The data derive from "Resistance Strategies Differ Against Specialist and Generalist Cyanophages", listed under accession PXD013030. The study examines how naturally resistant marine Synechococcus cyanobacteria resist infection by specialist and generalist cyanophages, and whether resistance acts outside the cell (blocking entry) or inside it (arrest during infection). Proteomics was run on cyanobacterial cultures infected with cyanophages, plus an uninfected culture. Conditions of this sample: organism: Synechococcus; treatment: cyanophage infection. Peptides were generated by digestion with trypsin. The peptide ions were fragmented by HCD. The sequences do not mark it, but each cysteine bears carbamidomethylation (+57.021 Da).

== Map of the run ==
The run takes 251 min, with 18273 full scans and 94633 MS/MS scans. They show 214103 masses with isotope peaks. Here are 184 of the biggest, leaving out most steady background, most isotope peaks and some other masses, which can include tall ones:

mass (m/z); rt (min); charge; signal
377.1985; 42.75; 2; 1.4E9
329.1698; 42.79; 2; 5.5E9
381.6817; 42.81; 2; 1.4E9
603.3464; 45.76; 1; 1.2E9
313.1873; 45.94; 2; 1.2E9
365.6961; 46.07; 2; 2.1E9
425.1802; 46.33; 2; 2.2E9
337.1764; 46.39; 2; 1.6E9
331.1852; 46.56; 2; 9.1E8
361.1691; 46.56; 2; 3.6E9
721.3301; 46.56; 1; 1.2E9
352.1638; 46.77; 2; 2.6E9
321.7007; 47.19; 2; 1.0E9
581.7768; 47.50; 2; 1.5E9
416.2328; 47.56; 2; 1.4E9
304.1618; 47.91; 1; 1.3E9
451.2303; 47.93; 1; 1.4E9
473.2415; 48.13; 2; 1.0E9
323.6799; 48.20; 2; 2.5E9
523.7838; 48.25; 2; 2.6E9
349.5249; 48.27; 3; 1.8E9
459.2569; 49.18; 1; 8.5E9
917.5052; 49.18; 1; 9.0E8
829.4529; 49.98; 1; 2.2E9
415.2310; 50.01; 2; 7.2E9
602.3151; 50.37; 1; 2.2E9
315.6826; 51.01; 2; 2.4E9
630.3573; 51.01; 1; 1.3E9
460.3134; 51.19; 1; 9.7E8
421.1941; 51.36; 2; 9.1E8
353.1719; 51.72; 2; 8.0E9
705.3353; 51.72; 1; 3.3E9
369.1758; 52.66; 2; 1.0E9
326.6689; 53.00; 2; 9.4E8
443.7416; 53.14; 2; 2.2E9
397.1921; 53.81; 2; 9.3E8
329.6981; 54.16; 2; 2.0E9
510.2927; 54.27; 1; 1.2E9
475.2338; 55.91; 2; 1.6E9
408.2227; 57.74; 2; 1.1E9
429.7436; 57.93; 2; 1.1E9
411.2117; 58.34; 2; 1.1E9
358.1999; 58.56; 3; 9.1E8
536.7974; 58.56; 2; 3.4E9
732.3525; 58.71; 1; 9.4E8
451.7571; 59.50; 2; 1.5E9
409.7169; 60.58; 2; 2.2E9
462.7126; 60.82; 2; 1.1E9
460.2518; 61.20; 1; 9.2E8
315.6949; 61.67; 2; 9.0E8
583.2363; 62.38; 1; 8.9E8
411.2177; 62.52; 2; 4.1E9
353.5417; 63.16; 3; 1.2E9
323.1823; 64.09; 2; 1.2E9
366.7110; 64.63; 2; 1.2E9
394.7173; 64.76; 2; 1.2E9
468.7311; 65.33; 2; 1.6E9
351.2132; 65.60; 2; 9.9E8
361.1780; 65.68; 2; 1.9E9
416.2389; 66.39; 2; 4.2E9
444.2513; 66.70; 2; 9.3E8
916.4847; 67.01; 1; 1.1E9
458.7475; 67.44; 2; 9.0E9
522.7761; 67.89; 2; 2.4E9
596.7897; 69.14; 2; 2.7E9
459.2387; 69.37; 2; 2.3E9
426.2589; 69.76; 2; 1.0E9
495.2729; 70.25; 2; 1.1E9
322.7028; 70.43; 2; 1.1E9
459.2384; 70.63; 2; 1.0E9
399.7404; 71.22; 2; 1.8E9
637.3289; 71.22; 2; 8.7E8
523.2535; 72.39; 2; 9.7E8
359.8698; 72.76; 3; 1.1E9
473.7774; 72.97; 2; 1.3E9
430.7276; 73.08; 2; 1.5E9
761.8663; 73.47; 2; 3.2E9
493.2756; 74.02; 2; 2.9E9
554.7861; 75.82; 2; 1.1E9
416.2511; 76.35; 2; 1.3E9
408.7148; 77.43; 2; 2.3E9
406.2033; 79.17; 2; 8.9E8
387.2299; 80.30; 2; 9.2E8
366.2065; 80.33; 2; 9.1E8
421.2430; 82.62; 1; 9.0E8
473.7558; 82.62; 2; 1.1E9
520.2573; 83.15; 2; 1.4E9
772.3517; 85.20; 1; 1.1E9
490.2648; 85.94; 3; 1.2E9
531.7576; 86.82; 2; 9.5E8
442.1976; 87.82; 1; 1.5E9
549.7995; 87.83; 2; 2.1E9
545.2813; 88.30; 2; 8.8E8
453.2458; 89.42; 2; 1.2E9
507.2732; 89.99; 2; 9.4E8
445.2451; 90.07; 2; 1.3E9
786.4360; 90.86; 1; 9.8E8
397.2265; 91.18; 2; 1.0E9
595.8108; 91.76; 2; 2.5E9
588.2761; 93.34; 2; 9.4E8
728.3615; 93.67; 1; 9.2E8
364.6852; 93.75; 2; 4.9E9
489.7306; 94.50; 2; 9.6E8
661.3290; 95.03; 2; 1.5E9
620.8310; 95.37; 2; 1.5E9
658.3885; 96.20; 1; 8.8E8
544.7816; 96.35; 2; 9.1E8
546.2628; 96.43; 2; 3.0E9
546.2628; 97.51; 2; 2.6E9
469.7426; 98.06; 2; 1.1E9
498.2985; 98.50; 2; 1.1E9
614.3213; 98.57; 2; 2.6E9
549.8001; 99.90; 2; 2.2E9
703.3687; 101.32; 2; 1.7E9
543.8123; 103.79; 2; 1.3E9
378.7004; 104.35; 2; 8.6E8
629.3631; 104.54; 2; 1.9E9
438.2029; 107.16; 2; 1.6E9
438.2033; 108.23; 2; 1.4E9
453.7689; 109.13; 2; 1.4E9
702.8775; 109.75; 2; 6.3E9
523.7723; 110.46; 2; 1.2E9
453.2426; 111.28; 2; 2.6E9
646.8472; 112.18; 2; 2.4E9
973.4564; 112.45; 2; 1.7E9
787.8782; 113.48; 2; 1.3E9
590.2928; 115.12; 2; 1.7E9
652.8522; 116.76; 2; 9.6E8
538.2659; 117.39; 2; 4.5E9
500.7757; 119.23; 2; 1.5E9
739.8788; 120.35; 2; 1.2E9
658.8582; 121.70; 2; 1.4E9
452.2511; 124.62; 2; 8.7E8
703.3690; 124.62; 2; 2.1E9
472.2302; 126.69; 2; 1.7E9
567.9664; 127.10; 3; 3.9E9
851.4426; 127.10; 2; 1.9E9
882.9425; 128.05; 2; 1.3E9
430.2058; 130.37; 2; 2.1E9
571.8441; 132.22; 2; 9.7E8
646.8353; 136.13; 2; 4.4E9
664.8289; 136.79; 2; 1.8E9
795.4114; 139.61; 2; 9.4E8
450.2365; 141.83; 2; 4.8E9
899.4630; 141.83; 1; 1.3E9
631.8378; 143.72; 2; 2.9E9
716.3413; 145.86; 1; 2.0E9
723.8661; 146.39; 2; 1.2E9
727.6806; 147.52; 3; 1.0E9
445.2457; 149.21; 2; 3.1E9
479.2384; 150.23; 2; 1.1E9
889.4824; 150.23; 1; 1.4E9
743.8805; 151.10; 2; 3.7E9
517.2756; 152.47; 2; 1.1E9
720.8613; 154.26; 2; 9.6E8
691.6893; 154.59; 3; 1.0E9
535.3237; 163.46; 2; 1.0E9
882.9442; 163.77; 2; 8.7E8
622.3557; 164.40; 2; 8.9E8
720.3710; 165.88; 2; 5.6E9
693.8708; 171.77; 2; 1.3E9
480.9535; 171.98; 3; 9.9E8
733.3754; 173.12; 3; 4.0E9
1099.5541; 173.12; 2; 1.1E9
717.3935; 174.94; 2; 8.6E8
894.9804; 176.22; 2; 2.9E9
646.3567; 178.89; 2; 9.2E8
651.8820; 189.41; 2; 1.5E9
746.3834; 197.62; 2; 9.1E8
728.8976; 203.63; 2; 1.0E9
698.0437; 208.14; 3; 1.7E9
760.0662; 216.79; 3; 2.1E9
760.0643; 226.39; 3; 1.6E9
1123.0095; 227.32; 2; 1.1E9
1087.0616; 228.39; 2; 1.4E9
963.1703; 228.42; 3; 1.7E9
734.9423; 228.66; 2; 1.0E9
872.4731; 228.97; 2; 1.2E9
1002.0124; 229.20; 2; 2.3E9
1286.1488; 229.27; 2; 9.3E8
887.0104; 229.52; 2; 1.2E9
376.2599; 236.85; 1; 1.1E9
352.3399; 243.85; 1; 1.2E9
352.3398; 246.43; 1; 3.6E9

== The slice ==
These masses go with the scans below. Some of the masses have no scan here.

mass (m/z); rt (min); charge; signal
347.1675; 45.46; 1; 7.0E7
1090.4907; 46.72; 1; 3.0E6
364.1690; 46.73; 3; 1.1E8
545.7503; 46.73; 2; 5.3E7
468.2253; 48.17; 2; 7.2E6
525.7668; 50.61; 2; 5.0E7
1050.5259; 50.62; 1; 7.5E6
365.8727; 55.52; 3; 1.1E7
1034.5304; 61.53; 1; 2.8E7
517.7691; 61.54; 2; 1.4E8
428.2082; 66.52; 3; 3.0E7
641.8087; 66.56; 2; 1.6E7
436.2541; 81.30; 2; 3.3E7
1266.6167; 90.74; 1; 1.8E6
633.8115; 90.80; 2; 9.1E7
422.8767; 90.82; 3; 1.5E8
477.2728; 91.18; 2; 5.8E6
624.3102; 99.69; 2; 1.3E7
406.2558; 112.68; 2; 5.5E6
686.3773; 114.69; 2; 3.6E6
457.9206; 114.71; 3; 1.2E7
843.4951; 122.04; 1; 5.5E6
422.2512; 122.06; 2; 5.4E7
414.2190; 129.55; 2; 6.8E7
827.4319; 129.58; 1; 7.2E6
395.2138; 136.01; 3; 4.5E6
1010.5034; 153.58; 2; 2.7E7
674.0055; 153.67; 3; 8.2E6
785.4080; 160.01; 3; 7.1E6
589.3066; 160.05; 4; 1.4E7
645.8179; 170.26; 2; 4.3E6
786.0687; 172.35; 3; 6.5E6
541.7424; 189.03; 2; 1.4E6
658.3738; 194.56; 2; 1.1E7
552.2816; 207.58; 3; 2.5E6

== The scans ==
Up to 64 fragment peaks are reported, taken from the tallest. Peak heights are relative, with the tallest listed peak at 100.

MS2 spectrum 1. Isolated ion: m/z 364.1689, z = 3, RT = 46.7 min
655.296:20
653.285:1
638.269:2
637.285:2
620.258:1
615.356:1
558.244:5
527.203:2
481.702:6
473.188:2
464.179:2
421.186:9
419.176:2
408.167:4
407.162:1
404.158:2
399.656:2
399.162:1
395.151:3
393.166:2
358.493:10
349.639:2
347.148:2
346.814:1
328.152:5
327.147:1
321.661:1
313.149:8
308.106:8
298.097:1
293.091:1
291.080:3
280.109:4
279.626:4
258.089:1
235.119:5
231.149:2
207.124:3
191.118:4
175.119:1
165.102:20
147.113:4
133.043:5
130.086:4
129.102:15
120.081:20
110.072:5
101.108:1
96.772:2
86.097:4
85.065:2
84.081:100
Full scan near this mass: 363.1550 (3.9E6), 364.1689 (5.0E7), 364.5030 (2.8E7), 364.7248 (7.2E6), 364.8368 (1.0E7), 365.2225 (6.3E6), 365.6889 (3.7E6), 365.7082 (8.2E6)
Top candidate: KFCPHCNK (very high)
What each peak is: Imm-K-NH3 = 84.08; a1 = 101.11; Imm-H = 110.07; Imm-F = 120.08; y1-H2O = 129.10; y1-NH3 = 130.09; Imm-C(cam) = 133.04; y1 = 147.11; y4++ = 279.63; b5-NH3++ = 327.15; y5++ = 328.15; p-NH3+++ = 358.49; internal-CPH = 395.15; y6-NH3++ = 399.66; y3-NH3 = 404.16; b6-NH3++ = 407.16; y6++ = 408.17; b3-NH3 = 419.18; y3 = 421.19; b7-NH3++ = 464.18; y7-NH3++ = 473.19; y7++ = 481.70; y4 = 558.24; y5-NH3 = 638.27; b5-NH3 = 653.29; y5 = 655.30

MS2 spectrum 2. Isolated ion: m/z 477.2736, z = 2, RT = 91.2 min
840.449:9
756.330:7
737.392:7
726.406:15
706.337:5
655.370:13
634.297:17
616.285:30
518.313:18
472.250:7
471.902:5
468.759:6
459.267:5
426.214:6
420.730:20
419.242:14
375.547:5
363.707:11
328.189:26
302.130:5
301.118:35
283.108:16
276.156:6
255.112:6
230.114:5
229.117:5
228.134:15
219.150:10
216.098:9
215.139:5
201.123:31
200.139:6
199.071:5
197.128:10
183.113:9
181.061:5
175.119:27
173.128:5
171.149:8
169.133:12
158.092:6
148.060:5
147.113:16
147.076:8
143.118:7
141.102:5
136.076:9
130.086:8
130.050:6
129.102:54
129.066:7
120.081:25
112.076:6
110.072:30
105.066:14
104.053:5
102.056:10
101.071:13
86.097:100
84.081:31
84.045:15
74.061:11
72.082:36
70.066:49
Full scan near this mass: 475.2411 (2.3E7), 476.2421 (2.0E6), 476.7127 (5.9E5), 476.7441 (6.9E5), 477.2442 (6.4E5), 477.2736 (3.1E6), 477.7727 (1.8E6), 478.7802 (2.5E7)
Top candidate: INAHVLMR (very high)
What each peak is: Imm-V = 72.08; Imm-L/I = 86.10; Imm-M = 104.05; Imm-H = 110.07; y1-NH3 = 158.09; y1 = 175.12; a2 = 200.14; b2 = 228.13; y5++ = 328.19; y6++ = 363.71; y3 = 419.24; y7++ = 420.73; p-NH3++ = 468.76; y4 = 518.31; y5 = 655.37; y6 = 726.41; y7 = 840.45

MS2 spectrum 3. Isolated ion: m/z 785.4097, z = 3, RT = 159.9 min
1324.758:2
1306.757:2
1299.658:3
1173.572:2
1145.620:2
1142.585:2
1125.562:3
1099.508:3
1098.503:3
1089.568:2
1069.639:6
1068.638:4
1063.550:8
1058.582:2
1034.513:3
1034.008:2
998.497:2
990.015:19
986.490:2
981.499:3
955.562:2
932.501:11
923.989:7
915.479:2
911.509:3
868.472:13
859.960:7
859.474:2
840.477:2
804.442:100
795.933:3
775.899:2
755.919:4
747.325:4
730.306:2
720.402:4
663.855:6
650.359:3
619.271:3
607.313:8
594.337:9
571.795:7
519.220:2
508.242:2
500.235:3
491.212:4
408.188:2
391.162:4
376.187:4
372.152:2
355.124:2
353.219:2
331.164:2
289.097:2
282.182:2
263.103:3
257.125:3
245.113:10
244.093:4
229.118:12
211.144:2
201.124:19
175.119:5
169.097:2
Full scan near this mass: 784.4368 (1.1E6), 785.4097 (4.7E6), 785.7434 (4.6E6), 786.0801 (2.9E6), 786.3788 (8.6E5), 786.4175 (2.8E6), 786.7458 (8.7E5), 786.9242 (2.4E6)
Top candidate: DLFDQQPALIAPGGNAYTHR(+14.02)R (moderate)
What each peak is: internal-PA = 169.10; y1 = 175.12; a2 = 201.12; b2 = 229.12; internal-DQ = 244.09; internal-QQ = 257.13; internal-FD = 263.10; internal-PAL = 282.18; internal-DQQ = 372.15; b3 = 376.19; internal-FDQ = 391.16; b4 = 491.21; internal-FDQQ = 519.22; y10++ = 571.80; y11++ = 607.31; b5 = 619.27; y12++ = 663.86; y13++ = 720.40; b6-NH3 = 730.31; b6 = 747.33; y14++ = 755.92; y15-NH3++ = 795.93; y15++ = 804.44; y16-H2O++ = 859.47; y16-NH3++ = 859.96; y16++ = 868.47; y17-NH3++ = 923.99; y17++ = 932.50; y18-NH3++ = 981.50; y18++ = 990.02; y19++ = 1063.55; y10-NH3 = 1125.56; y10 = 1142.59

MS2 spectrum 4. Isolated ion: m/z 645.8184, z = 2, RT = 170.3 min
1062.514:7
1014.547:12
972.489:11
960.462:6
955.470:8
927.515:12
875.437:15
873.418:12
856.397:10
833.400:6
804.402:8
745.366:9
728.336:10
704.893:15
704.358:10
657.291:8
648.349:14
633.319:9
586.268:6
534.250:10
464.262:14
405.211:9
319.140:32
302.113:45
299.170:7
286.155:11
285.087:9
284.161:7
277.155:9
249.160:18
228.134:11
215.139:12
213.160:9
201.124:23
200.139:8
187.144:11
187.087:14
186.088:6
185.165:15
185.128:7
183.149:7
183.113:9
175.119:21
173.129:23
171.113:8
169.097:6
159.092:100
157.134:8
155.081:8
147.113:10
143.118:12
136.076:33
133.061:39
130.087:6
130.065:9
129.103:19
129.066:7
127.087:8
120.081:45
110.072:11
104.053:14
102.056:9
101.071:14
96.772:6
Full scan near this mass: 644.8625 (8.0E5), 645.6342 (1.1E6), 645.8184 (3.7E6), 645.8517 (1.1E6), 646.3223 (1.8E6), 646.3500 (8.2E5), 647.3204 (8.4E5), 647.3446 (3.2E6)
Top candidate: AGVFNNAAQVWN (very high)
What each peak is: a2 = 101.07; Imm-F = 120.08; b2 = 129.07; y1 = 133.06; Imm-W = 159.09; internal-NA = 186.09; a3 = 200.14; b3 = 228.13; internal-VW = 286.16; internal-AQV = 299.17; y2-NH3 = 302.11; y2 = 319.14; b6-NH3 = 586.27; b8-NH3 = 728.34; b8 = 745.37; b9-NH3 = 856.40; b9 = 873.42; b10-NH3 = 955.47; b10 = 972.49

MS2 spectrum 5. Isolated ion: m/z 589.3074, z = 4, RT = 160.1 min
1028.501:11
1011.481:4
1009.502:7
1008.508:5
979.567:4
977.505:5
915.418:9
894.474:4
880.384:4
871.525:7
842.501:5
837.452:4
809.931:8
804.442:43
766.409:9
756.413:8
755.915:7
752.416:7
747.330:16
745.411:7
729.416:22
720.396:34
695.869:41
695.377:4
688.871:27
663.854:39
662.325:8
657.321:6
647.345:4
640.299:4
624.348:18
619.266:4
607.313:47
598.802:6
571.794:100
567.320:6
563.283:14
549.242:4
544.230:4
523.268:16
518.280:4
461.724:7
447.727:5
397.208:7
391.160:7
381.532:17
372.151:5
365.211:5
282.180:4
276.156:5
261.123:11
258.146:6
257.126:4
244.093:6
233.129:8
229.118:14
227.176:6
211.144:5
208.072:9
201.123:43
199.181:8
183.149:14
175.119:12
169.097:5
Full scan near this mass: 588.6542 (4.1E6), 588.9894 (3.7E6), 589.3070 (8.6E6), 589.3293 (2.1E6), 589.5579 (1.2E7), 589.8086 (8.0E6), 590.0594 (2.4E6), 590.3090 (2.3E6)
Top candidate: DLFDQQPALIAPGGNAYTHR(+14.02)R (moderate)
What each peak is: internal-PA = 169.10; y1 = 175.12; internal-LI-CO = 199.18; a2 = 201.12; internal-LI = 227.18; b2 = 229.12; internal-DQ = 244.09; internal-QQ = 257.13; internal-PAL = 282.18; internal-DQQ = 372.15; y10+++ = 381.53; internal-FDQ = 391.16; y9++ = 523.27; y10-NH3++ = 563.28; y10++ = 571.79; y11-NH3++ = 598.80; y11++ = 607.31; b5 = 619.27; y12++ = 663.85; y13++ = 720.40; b6 = 747.33; y14++ = 755.92; y14++ isotope = 756.41; y15++ = 804.44; b8 = 915.42; b9-NH3 = 1011.48; b9 = 1028.50

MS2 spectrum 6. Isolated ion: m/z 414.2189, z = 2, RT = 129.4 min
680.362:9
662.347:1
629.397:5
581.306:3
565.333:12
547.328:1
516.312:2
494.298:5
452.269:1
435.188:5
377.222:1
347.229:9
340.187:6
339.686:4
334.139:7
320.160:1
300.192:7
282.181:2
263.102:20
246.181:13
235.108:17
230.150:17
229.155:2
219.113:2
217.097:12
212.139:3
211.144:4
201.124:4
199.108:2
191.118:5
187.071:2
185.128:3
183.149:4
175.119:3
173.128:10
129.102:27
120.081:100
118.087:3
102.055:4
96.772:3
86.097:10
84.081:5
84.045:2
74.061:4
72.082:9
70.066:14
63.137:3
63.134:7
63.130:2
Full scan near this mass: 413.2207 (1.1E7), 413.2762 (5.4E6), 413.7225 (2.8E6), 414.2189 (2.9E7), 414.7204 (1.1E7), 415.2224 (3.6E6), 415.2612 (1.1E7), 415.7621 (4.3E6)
Top candidate: FDAFTKV (very high)
What each peak is: Imm-V = 72.08; Imm-T = 74.06; Imm-K-NH3 = 84.08; y1 = 118.09; Imm-F = 120.08; internal-DA = 187.07; internal-AF-CO = 191.12; internal-TK-H2O = 212.14; internal-AF = 219.11; y2-NH3 = 229.16; internal-TK = 230.15; a2 = 235.11; y2 = 246.18; b2 = 263.10; internal-AFT = 320.16; b3 = 334.14; y3 = 347.23; internal-DAFT = 435.19; y4 = 494.30; y5-H2O = 547.33; y5 = 565.33; y6-H2O = 662.35; y6 = 680.36

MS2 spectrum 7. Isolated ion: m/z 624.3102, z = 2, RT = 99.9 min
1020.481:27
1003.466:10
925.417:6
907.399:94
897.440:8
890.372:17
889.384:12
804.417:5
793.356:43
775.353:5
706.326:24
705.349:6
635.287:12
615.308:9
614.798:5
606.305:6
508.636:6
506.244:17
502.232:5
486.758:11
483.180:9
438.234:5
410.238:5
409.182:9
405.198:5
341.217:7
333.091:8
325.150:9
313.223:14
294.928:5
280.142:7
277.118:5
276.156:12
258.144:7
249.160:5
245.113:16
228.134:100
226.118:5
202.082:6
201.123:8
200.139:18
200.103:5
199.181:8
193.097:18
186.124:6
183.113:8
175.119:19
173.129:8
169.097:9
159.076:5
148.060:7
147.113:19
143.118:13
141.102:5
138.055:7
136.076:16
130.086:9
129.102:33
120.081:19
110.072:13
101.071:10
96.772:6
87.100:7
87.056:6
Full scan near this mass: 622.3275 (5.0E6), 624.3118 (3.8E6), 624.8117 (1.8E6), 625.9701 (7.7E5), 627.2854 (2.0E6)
Top candidate: GGLLNSAETEEK (very high)
What each peak is: a2 = 87.06; y1-H2O = 129.10; y1-NH3 = 130.09; y1 = 147.11; internal-SA = 159.08; a3 = 200.14; internal-NS = 202.08; b3 = 228.13; y2-H2O = 258.14; y2 = 276.16; a4 = 313.22; b4 = 341.22; y3 = 405.20; b5-NH3 = 438.23; y9-NH3++ = 502.23; y4 = 506.24; p-H2O++ = 615.31; y5 = 635.29; y6 = 706.33; y7-H2O = 775.35; y7 = 793.36; y8-H2O = 889.38; y8-NH3 = 890.37; y8 = 907.40; y9-NH3 = 1003.47; y9 = 1020.48

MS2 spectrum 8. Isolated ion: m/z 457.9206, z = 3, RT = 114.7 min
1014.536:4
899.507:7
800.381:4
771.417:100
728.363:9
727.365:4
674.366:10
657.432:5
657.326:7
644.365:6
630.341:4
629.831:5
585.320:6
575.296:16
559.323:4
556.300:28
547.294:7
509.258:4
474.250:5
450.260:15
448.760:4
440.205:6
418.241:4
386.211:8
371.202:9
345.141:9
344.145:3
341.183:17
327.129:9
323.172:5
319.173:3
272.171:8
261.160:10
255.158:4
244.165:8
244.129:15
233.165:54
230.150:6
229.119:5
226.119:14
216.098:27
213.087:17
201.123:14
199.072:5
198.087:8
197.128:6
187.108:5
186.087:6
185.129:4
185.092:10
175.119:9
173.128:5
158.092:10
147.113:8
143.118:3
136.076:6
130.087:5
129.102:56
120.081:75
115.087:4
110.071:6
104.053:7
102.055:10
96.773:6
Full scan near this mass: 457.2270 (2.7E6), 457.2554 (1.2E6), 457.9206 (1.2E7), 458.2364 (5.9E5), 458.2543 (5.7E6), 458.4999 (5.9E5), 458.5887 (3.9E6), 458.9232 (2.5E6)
Top candidate: IFPDKPVTMRPA (very high)
What each peak is: Imm-M = 104.05; Imm-F = 120.08; internal-VT-CO = 173.13; internal-PD-CO = 185.09; y2 = 187.11; internal-PV = 197.13; internal-VT = 201.12; internal-PD = 213.09; a2 = 233.17; internal-DK = 244.13; b2 = 261.16; b6-NH3++ = 341.18; y10+++ = 371.20; y7++ = 386.21; y8++ = 450.26; y4 = 474.25; y10-H2O++ = 547.29; y10++ = 556.30; y5 = 575.30; internal-PVTMR = 585.32; y11++ = 629.83; y6 = 674.37; y7 = 771.42; y8 = 899.51; y9 = 1014.54

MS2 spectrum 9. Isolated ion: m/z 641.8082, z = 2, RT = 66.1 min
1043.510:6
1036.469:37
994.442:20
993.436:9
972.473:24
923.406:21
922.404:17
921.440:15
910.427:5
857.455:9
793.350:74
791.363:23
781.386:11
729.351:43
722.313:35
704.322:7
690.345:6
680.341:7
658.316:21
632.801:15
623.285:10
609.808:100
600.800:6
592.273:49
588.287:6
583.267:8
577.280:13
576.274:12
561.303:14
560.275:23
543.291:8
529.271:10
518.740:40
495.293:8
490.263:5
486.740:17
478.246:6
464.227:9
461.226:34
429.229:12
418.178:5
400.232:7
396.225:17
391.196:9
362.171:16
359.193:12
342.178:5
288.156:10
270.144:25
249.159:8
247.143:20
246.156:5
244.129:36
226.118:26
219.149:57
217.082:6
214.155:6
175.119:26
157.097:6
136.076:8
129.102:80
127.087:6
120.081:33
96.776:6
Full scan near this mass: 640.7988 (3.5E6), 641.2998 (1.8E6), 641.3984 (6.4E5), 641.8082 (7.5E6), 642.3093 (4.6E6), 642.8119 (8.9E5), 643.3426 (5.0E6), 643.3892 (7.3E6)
Top candidate: VFDKAEEM(+15.99)AAR (very high)
What each peak is: Imm-F = 120.08; y1 = 175.12; a2 = 219.15; internal-DK = 244.13; y2 = 246.16; b2 = 247.14; b3 = 362.17; internal-FDK = 391.20; y4-CH4SO = 400.23; y8-CH4SO++ = 429.23; y8++ = 461.23; y4 = 464.23; y9-CH4SO++ = 486.74; b4 = 490.26; y9++ = 518.74; y5-CH4SO = 529.27; b5-H2O = 543.29; y10-CH4SO++ = 560.28; b5 = 561.30; y10-H2O++ = 583.27; y10++ = 592.27; p-CH4SO++ = 609.81; p-H2O++ = 632.80; y6-CH4SO = 658.32; b6 = 690.35; y6 = 722.31; y7-CH4SO = 729.35; y7 = 793.35; y8 = 921.44; y9-CH4SO = 972.47; y9 = 1036.47

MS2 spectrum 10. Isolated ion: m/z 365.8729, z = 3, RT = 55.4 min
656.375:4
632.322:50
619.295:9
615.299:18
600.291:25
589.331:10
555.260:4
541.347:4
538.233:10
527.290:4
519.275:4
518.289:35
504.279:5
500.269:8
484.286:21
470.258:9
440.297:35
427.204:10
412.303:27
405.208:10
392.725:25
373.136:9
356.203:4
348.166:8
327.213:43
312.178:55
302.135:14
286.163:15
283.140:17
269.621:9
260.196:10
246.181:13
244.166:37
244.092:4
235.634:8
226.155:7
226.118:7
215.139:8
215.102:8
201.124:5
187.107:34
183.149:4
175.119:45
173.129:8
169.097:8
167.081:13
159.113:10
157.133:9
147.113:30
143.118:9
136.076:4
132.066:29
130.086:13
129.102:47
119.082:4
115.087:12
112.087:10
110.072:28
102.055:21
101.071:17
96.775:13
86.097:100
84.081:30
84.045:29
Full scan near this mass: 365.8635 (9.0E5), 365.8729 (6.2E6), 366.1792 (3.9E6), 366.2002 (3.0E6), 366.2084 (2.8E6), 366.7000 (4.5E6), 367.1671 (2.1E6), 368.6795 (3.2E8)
Top candidate: RLGITQDHR (very high)
What each peak is: Imm-Q-NH3 = 84.05; Imm-L/I = 86.10; Imm-Q = 101.07; Imm-H = 110.07; Imm-R-NH3 = 112.09; y1 = 175.12; y4-NH3++ = 269.62; y2 = 312.18; b3 = 327.21; a4 = 412.30; y3 = 427.20; b4 = 440.30; y8++ = 470.26; y4-NH3 = 538.23; b5 = 541.35; y4 = 555.26

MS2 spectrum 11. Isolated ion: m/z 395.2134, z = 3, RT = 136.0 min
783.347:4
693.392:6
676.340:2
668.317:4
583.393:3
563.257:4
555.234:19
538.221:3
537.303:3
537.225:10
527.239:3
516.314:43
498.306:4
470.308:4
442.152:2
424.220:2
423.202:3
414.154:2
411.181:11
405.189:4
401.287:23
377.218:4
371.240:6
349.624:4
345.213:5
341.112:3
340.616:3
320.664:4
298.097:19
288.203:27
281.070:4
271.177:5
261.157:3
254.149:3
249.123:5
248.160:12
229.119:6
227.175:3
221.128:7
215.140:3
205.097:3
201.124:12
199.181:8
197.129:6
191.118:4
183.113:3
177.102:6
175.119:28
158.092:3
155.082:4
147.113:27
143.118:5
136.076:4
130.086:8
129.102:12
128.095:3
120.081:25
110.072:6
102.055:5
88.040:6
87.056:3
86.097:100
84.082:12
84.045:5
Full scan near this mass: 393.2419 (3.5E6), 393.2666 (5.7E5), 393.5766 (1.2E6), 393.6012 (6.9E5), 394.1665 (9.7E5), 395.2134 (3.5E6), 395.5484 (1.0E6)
Top candidate: CHISGLDLIR (very high)
What each peak is: Imm-L/I = 86.10; Imm-D = 88.04; Imm-H = 110.07; y1-NH3 = 158.09; y1 = 175.12; internal-IS-H2O = 183.11; internal-LI-CO = 199.18; internal-IS = 201.12; internal-LI = 227.18; internal-LD = 229.12; y2-NH3 = 271.18; y2 = 288.20; b2 = 298.10; y3 = 401.29; b3 = 411.18; y4-H2O = 498.31; y4 = 516.31; a5 = 527.24; b5-H2O = 537.23; b5 = 555.23; b6 = 668.32; b7 = 783.35

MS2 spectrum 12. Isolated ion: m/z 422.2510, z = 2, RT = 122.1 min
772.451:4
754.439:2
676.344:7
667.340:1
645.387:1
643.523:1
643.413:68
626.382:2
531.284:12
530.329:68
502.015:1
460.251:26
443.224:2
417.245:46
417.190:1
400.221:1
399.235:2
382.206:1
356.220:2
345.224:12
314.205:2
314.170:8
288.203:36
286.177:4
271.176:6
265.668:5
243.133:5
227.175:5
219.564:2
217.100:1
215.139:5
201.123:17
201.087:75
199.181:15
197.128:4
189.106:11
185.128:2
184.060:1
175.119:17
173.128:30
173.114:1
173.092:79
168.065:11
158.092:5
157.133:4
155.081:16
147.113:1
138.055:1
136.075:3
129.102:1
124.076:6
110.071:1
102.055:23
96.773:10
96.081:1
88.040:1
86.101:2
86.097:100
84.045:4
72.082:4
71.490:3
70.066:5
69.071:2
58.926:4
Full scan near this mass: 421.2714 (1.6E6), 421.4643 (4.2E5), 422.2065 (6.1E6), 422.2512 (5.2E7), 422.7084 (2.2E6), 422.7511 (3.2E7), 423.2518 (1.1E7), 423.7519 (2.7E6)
Top candidate: AEIIELR (high)
What each peak is: Imm-E-H2O = 84.05; Imm-L/I = 86.10; Imm-E = 102.06; y1-NH3 = 158.09; a2 = 173.09; y1 = 175.12; internal-II-CO = 199.18; b2 = 201.09; internal-EI-CO = 215.14; internal-II = 227.18; internal-EI = 243.13; y4++ = 265.67; y2-NH3 = 271.18; a3 = 286.18; y2 = 288.20; b3 = 314.17; internal-EII = 356.22; y3-H2O = 399.24; y3-NH3 = 400.22; y3 = 417.25; y4 = 530.33; y5-NH3 = 626.38; y5 = 643.41; y6-H2O = 754.44; y6 = 772.45

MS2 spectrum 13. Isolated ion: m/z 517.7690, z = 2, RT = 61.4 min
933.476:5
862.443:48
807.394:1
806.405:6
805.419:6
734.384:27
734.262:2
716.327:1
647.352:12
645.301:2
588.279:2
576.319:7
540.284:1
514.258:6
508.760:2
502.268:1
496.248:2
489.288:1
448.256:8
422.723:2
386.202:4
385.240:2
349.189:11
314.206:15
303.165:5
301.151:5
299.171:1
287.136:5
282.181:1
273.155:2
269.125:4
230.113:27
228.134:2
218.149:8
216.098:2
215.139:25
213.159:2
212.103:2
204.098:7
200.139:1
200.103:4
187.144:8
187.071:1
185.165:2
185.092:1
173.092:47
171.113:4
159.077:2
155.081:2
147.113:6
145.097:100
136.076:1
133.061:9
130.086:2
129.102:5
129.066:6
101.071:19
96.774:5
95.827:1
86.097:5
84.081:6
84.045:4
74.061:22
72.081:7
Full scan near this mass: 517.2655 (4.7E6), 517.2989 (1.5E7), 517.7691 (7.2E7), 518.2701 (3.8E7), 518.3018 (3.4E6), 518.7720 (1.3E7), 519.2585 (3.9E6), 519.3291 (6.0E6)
Top candidate: TAGASAQVMAK (very high)
What each peak is: Imm-V = 72.08; a1 = 74.06; Imm-Q-NH3 = 84.05; Imm-K-NH3 = 84.08; Imm-Q = 101.07; internal-AG = 129.07; y1-H2O = 129.10; y1-NH3 = 130.09; a2 = 145.10; y1 = 147.11; b2-H2O = 155.08; internal-AS = 159.08; b2 = 173.09; internal-AQ = 200.10; y2-H2O = 200.14; b3-H2O = 212.10; internal-GAS = 216.10; y2 = 218.15; internal-QV = 228.13; b3 = 230.11; internal-SAQ-H2O = 269.13; a4 = 273.16; internal-SAQ = 287.14; internal-AQV = 299.17; b4 = 301.15; y3 = 349.19; internal-SAQV = 386.20; y9-H2O++ = 422.72; y4 = 448.26; p-H2O++ = 508.76; y5 = 576.32; y6 = 647.35; y7 = 734.38; y8 = 805.42; y9 = 862.44; y10 = 933.48

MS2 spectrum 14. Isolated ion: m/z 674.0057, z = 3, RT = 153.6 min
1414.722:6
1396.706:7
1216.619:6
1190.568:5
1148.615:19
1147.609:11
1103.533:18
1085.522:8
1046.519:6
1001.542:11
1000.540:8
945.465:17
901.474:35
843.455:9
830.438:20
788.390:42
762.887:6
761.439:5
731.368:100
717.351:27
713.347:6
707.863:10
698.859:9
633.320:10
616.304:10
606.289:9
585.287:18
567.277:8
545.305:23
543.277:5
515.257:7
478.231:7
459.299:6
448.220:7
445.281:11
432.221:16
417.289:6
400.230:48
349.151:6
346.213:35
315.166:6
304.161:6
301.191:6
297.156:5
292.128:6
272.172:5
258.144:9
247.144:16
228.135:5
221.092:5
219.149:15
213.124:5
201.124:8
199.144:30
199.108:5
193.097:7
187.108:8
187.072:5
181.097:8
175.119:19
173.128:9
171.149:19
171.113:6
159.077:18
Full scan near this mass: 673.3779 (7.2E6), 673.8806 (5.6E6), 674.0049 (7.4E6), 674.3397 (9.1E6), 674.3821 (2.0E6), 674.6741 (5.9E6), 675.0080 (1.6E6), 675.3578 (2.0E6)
Top candidate: SAVGYQPTLGTDVGELQER (very high)
What each peak is: b2 = 159.08; internal-AV = 171.11; y1 = 175.12; internal-PT-H2O = 181.10; internal-GE = 187.07; internal-GY-CO = 193.10; internal-PT = 199.11; internal-GY = 221.09; internal-AVG = 228.14; b3 = 258.14; internal-YQ = 292.13; b4-H2O = 297.16; y2 = 304.16; b4 = 315.17; internal-GYQ = 349.15; y3 = 432.22; internal-VGYQ = 448.22; b5 = 478.23; y4 = 545.31; internal-PTLGTD = 585.29; b6 = 606.29; y13-H2O++ = 698.86; y13++ = 707.86; y6 = 731.37; y14-H2O++ = 762.89; y7 = 830.44; y8 = 945.47; y9 = 1046.52; y10-H2O = 1085.52; y10 = 1103.53; b12 = 1190.57; y11 = 1216.62; y13-H2O = 1396.71; y13 = 1414.72

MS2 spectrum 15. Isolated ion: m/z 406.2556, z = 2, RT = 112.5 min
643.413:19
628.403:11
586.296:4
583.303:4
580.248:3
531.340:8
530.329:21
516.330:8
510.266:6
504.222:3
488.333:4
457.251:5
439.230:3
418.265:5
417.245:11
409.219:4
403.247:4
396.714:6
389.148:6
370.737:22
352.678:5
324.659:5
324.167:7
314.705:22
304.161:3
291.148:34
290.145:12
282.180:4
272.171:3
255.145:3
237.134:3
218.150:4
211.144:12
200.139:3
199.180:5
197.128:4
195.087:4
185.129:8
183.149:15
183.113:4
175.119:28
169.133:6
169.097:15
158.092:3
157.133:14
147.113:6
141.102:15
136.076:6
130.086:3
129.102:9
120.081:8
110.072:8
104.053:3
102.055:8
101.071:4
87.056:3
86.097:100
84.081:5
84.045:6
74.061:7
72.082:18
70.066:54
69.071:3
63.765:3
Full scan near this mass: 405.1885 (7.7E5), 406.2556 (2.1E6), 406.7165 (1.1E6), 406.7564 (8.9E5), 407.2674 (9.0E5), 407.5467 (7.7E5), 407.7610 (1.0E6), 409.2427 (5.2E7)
Top candidate: APLILER (very high)
What each peak is: Imm-P = 70.07; Imm-E-H2O = 84.05; Imm-L/I = 86.10; Imm-E = 102.06; a2 = 141.10; y1-NH3 = 158.09; b2 = 169.10; y1 = 175.12; internal-PL-CO = 183.15; internal-PL = 211.14; b3 = 282.18; y2 = 304.16; y6++ = 370.74; y3 = 417.25; y4 = 530.33; y5 = 643.41

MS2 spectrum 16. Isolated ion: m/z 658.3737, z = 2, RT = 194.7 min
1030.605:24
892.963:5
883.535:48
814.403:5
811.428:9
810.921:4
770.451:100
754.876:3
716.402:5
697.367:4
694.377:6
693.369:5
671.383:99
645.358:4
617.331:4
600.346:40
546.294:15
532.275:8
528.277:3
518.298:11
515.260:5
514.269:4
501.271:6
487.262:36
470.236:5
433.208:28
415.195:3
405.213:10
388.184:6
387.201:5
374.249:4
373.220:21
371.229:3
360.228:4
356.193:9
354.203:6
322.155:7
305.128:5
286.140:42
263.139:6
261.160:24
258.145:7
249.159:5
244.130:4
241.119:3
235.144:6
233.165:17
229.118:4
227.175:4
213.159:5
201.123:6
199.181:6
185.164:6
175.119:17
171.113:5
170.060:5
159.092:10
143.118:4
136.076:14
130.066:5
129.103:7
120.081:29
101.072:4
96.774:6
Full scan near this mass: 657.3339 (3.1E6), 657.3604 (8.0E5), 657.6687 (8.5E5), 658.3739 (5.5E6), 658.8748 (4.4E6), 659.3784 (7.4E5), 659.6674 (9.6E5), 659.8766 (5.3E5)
Top candidate: GDIFLVALNPTR (very high)
What each peak is: Imm-F = 120.08; internal-VA-CO = 143.12; internal-VA = 171.11; y1 = 175.12; internal-LV-CO = 185.16; internal-DI-CO = 201.12; internal-LV = 213.16; internal-DI = 229.12; internal-IF-CO = 233.17; a3 = 258.15; internal-IF = 261.16; b3 = 286.14; y3-NH3 = 356.19; internal-FLV = 360.23; y3 = 373.22; a4 = 405.21; b4-H2O = 415.20; b4 = 433.21; y4-NH3 = 470.24; y4 = 487.26; a5 = 518.30; b5-H2O = 528.28; b5 = 546.29; y5 = 600.35; b6 = 645.36; y6 = 671.38; b7 = 716.40; y7 = 770.45; y8 = 883.54; y9 = 1030.61

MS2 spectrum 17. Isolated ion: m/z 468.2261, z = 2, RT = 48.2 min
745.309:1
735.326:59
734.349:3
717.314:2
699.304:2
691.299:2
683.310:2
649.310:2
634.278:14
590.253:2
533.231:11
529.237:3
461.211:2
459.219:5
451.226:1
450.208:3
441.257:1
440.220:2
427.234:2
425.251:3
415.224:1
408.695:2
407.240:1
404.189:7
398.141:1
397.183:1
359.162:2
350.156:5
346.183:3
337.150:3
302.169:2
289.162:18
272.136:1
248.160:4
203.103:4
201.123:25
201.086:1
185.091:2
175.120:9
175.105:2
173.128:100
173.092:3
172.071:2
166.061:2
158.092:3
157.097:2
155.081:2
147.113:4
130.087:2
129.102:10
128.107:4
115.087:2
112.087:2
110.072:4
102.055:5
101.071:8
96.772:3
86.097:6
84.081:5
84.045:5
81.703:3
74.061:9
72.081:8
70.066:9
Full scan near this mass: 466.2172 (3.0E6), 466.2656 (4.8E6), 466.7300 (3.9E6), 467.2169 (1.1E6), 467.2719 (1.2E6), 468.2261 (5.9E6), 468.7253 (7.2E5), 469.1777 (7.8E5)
Top candidate: TVTTEDGGR (very high)
What each peak is: Imm-V = 72.08; a1 = 74.06; Imm-E-H2O = 84.05; Imm-E = 102.06; Imm-R-NH3 = 112.09; y1-NH3 = 158.09; a2 = 173.13; y1 = 175.12; internal-TT-H2O = 185.09; b2 = 201.12; internal-TT = 203.10; y3-NH3 = 272.14; y3 = 289.16; b3 = 302.17; y7-H2O++ = 359.16; y4 = 404.19; y8-H2O++ = 408.70; p-H2O++ = 459.22; y5 = 533.23; y6 = 634.28; y7-H2O = 717.31; y7 = 735.33

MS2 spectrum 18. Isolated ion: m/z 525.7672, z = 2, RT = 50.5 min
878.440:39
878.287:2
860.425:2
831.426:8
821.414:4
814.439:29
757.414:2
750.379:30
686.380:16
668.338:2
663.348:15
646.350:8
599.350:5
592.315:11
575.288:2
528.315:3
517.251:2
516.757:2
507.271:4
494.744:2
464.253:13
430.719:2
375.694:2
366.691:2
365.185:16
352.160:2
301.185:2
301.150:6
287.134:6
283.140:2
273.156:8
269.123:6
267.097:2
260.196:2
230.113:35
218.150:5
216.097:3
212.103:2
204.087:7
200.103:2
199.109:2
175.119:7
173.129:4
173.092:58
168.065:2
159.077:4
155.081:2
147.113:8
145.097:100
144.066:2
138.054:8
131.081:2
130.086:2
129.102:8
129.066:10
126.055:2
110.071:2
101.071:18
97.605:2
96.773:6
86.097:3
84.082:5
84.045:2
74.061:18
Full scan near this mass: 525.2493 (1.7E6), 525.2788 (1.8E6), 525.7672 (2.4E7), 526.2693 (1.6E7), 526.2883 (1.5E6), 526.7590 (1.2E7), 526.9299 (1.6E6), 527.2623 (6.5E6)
Relative to scan 13, the neutral mass is about 16.00 Da heavier. Recurring here: that scan's b2, b3, b4, y1 and y2. Shifted by that mass: scan 13's y3 to 365.19, y4 to 464.25, y5 to 592.32, y6 to 663.35, y7 to 750.38.
Top candidate: TAGASAQVM(+15.99)AK (very high)
What each peak is: a1 = 74.06; Imm-Q-NH3 = 84.05; Imm-K-NH3 = 84.08; Imm-Q = 101.07; internal-AG = 129.07; y1-H2O = 129.10; y1-NH3 = 130.09; internal-AS-CO = 131.08; a2 = 145.10; y1 = 147.11; b2-H2O = 155.08; internal-AS = 159.08; b2 = 173.09; internal-AQ = 200.10; b3-H2O = 212.10; internal-GAS = 216.10; y2 = 218.15; b3 = 230.11; internal-SAQ-H2O = 269.12; a4 = 273.16; b4-H2O = 283.14; internal-SAQ = 287.13; b4 = 301.15; y3-CH4SO = 301.19; y3 = 365.19; y7-H2O++ = 366.69; y7++ = 375.69; y9-H2O++ = 430.72; y4 = 464.25; p-H2O++ = 516.76; p-NH3++ = 517.25; y5-CH4SO = 528.32; y5-NH3 = 575.29; y5 = 592.32; y6-CH4SO = 599.35; y6 = 663.35; b8-H2O = 668.34; y7-CH4SO = 686.38; y7 = 750.38; y9-CH4SO = 814.44; y8 = 821.41; y9-H2O = 860.43; y9 = 878.44

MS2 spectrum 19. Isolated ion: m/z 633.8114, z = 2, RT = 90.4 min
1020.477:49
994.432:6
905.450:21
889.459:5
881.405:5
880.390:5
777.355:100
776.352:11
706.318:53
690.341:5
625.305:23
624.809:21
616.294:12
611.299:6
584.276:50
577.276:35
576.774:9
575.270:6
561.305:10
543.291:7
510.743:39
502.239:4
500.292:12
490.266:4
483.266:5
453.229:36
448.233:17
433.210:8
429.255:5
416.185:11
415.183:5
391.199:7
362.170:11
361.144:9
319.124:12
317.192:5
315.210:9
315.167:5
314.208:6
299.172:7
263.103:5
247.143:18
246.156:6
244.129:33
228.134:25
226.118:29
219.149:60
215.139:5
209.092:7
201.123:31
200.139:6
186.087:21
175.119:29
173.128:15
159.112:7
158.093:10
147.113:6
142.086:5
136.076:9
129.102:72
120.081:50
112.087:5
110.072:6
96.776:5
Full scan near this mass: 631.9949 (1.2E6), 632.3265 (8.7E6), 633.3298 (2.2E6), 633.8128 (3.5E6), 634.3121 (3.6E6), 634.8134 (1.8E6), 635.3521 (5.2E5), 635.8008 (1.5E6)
Compared with scan 9, this peptide measures about 15.99 Da lighter. The peaks in common include that scan's b2, b3, b4, b5, b6, y1 and y2. Moved by the same mass, divided by the ion's charge: that scan's y4 to 448.23, y6 to 706.32, y7 to 777.36, y8 to 905.45, y8++ to 453.23.
Top candidate: VFDKAEEMAAR (very high)
What each peak is: Imm-R-NH3 = 112.09; Imm-F = 120.08; y1-NH3 = 158.09; y1 = 175.12; internal-KA = 200.14; a2 = 219.15; internal-DK = 244.13; y2 = 246.16; b2 = 247.14; internal-FD = 263.10; internal-DKA = 315.17; y3 = 317.19; b3 = 362.17; internal-FDK = 391.20; y4 = 448.23; y8++ = 453.23; b4 = 490.27; y9++ = 510.74; b5-H2O = 543.29; b5 = 561.31; y10-H2O++ = 575.27; y5 = 577.28; y10++ = 584.28; p-H2O++ = 624.81; p-H2O++ isotope = 625.31; b6 = 690.34; y6 = 706.32; y7 = 777.36; y8 = 905.45; y9 = 1020.48

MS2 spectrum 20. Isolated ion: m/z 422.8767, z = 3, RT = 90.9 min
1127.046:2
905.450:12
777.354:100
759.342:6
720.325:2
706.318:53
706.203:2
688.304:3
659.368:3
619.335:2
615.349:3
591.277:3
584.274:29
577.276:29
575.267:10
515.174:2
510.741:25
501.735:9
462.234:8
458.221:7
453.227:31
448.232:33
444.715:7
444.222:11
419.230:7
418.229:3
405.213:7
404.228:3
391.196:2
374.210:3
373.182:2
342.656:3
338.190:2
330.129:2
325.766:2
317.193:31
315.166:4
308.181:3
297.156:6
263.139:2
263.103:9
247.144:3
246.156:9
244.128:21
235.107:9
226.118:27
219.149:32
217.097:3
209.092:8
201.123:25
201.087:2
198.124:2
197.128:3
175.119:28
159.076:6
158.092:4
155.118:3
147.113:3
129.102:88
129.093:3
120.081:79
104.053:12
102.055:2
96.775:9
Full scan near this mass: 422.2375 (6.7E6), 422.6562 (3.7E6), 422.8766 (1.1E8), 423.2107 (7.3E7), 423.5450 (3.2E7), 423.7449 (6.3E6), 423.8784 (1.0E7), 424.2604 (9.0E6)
The same neutral mass as scan 19, in a different charge state and at about the same time. The peaks in common include that scan's y4, y5, y6, y7, y8, y8++, y9++ and y10++.
Top candidate: VFDKAEEMAAR (very high)
What each peak is: Imm-E = 102.06; Imm-M = 104.05; Imm-F = 120.08; y1-NH3 = 158.09; y1 = 175.12; internal-AE = 201.09; a2 = 219.15; internal-FD-CO = 235.11; internal-DK = 244.13; y2 = 246.16; b2 = 247.14; internal-FD = 263.10; internal-DKA = 315.17; y3 = 317.19; internal-AEE = 330.13; internal-FDK = 391.20; y8-H2O++ = 444.22; y8-NH3++ = 444.72; y4 = 448.23; y8++ = 453.23; internal-KAEE = 458.22; internal-FDKA = 462.23; y9-H2O++ = 501.74; y9++ = 510.74; y10-H2O++ = 575.27; y5 = 577.28; y10++ = 584.27; y6-H2O = 688.30; y6 = 706.32; y7-H2O = 759.34; y7 = 777.35; y8 = 905.45

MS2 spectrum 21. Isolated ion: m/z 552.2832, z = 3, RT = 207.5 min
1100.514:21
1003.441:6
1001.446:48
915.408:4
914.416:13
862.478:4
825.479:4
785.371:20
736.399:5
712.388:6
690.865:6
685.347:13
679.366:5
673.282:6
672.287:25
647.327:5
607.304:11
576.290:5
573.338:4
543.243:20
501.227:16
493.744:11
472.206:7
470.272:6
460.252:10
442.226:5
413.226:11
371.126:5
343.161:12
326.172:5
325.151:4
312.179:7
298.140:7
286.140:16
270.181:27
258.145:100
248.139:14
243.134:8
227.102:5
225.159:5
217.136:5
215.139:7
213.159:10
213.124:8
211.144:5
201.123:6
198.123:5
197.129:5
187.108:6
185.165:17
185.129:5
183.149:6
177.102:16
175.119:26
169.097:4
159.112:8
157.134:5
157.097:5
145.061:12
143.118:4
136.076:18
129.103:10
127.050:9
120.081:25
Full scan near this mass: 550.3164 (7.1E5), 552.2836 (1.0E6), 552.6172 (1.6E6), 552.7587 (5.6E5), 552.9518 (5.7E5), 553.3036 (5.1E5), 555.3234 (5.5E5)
Top candidate: not identified

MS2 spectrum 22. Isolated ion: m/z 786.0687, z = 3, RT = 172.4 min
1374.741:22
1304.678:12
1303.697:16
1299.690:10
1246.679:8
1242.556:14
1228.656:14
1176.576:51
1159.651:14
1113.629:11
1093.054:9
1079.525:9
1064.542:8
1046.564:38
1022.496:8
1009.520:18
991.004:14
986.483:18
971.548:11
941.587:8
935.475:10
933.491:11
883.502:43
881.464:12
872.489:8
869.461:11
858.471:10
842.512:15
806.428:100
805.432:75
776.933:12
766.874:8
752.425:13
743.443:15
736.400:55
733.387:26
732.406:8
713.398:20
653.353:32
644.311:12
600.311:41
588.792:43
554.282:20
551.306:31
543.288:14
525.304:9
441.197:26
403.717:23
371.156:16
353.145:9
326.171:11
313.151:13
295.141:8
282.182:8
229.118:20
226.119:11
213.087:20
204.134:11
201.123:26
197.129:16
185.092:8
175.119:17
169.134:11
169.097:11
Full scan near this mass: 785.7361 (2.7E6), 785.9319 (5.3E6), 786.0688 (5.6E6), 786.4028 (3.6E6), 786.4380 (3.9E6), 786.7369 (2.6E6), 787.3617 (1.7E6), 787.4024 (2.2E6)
Top candidate: no peptide assigned

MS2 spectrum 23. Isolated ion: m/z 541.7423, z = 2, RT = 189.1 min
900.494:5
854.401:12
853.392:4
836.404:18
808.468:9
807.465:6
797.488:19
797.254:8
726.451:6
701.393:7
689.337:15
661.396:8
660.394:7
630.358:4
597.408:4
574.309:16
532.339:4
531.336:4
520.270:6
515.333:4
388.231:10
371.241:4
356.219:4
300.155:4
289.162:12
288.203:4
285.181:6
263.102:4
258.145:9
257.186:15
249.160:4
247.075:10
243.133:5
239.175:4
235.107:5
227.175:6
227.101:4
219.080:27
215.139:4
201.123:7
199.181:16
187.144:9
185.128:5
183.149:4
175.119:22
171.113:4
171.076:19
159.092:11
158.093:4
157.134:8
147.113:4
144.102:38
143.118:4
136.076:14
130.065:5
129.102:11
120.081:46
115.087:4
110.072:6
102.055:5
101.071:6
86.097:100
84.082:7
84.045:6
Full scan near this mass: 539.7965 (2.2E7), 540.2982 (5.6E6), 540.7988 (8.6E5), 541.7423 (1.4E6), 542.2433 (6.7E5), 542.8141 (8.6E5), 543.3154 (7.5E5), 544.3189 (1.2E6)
Top candidate: DMFDWVGGR (very high)
What each peak is: Imm-F = 120.08; y1-NH3 = 158.09; Imm-W = 159.09; y1 = 175.12; a2 = 219.08; b2 = 247.08; y3 = 289.16; y4 = 388.23; y5 = 574.31; y6 = 689.34; y7 = 836.40

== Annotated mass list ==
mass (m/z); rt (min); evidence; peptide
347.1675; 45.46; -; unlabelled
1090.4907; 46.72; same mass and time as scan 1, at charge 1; KFCPHCNK
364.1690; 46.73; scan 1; KFCPHCNK
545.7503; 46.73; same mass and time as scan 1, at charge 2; KFCPHCNK
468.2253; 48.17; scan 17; TVTTEDGGR
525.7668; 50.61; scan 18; TAGASAQVM(+15.99)AK
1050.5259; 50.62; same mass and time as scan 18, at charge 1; TAGASAQVM(+15.99)AK
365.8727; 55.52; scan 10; RLGITQDHR
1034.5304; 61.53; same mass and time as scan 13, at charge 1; TAGASAQVMAK
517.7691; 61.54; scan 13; TAGASAQVMAK
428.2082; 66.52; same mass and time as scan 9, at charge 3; VFDKAEEM(+15.99)AAR
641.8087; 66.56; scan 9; VFDKAEEM(+15.99)AAR
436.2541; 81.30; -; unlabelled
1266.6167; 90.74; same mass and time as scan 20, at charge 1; VFDKAEEMAAR
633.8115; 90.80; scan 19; VFDKAEEMAAR
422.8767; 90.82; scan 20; VFDKAEEMAAR
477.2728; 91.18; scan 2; INAHVLMR
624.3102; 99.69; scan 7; GGLLNSAETEEK
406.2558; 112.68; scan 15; APLILER
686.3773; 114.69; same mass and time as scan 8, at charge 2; IFPDKPVTMRPA
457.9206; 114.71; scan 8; IFPDKPVTMRPA
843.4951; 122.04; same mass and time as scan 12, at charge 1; AEIIELR
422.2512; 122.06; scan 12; AEIIELR
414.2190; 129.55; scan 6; FDAFTKV
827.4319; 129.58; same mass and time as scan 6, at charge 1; FDAFTKV
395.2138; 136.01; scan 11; CHISGLDLIR
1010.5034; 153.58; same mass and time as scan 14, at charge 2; SAVGYQPTLGTDVGELQER
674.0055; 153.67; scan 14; SAVGYQPTLGTDVGELQER
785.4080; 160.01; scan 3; DLFDQQPALIAPGGNAYTHR(+14.02)R (uncertain)
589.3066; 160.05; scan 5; DLFDQQPALIAPGGNAYTHR(+14.02)R (uncertain)
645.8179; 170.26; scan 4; AGVFNNAAQVWN
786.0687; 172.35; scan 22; unlabelled
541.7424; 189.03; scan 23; DMFDWVGGR
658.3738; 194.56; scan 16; GDIFLVALNPTR
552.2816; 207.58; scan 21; unlabelled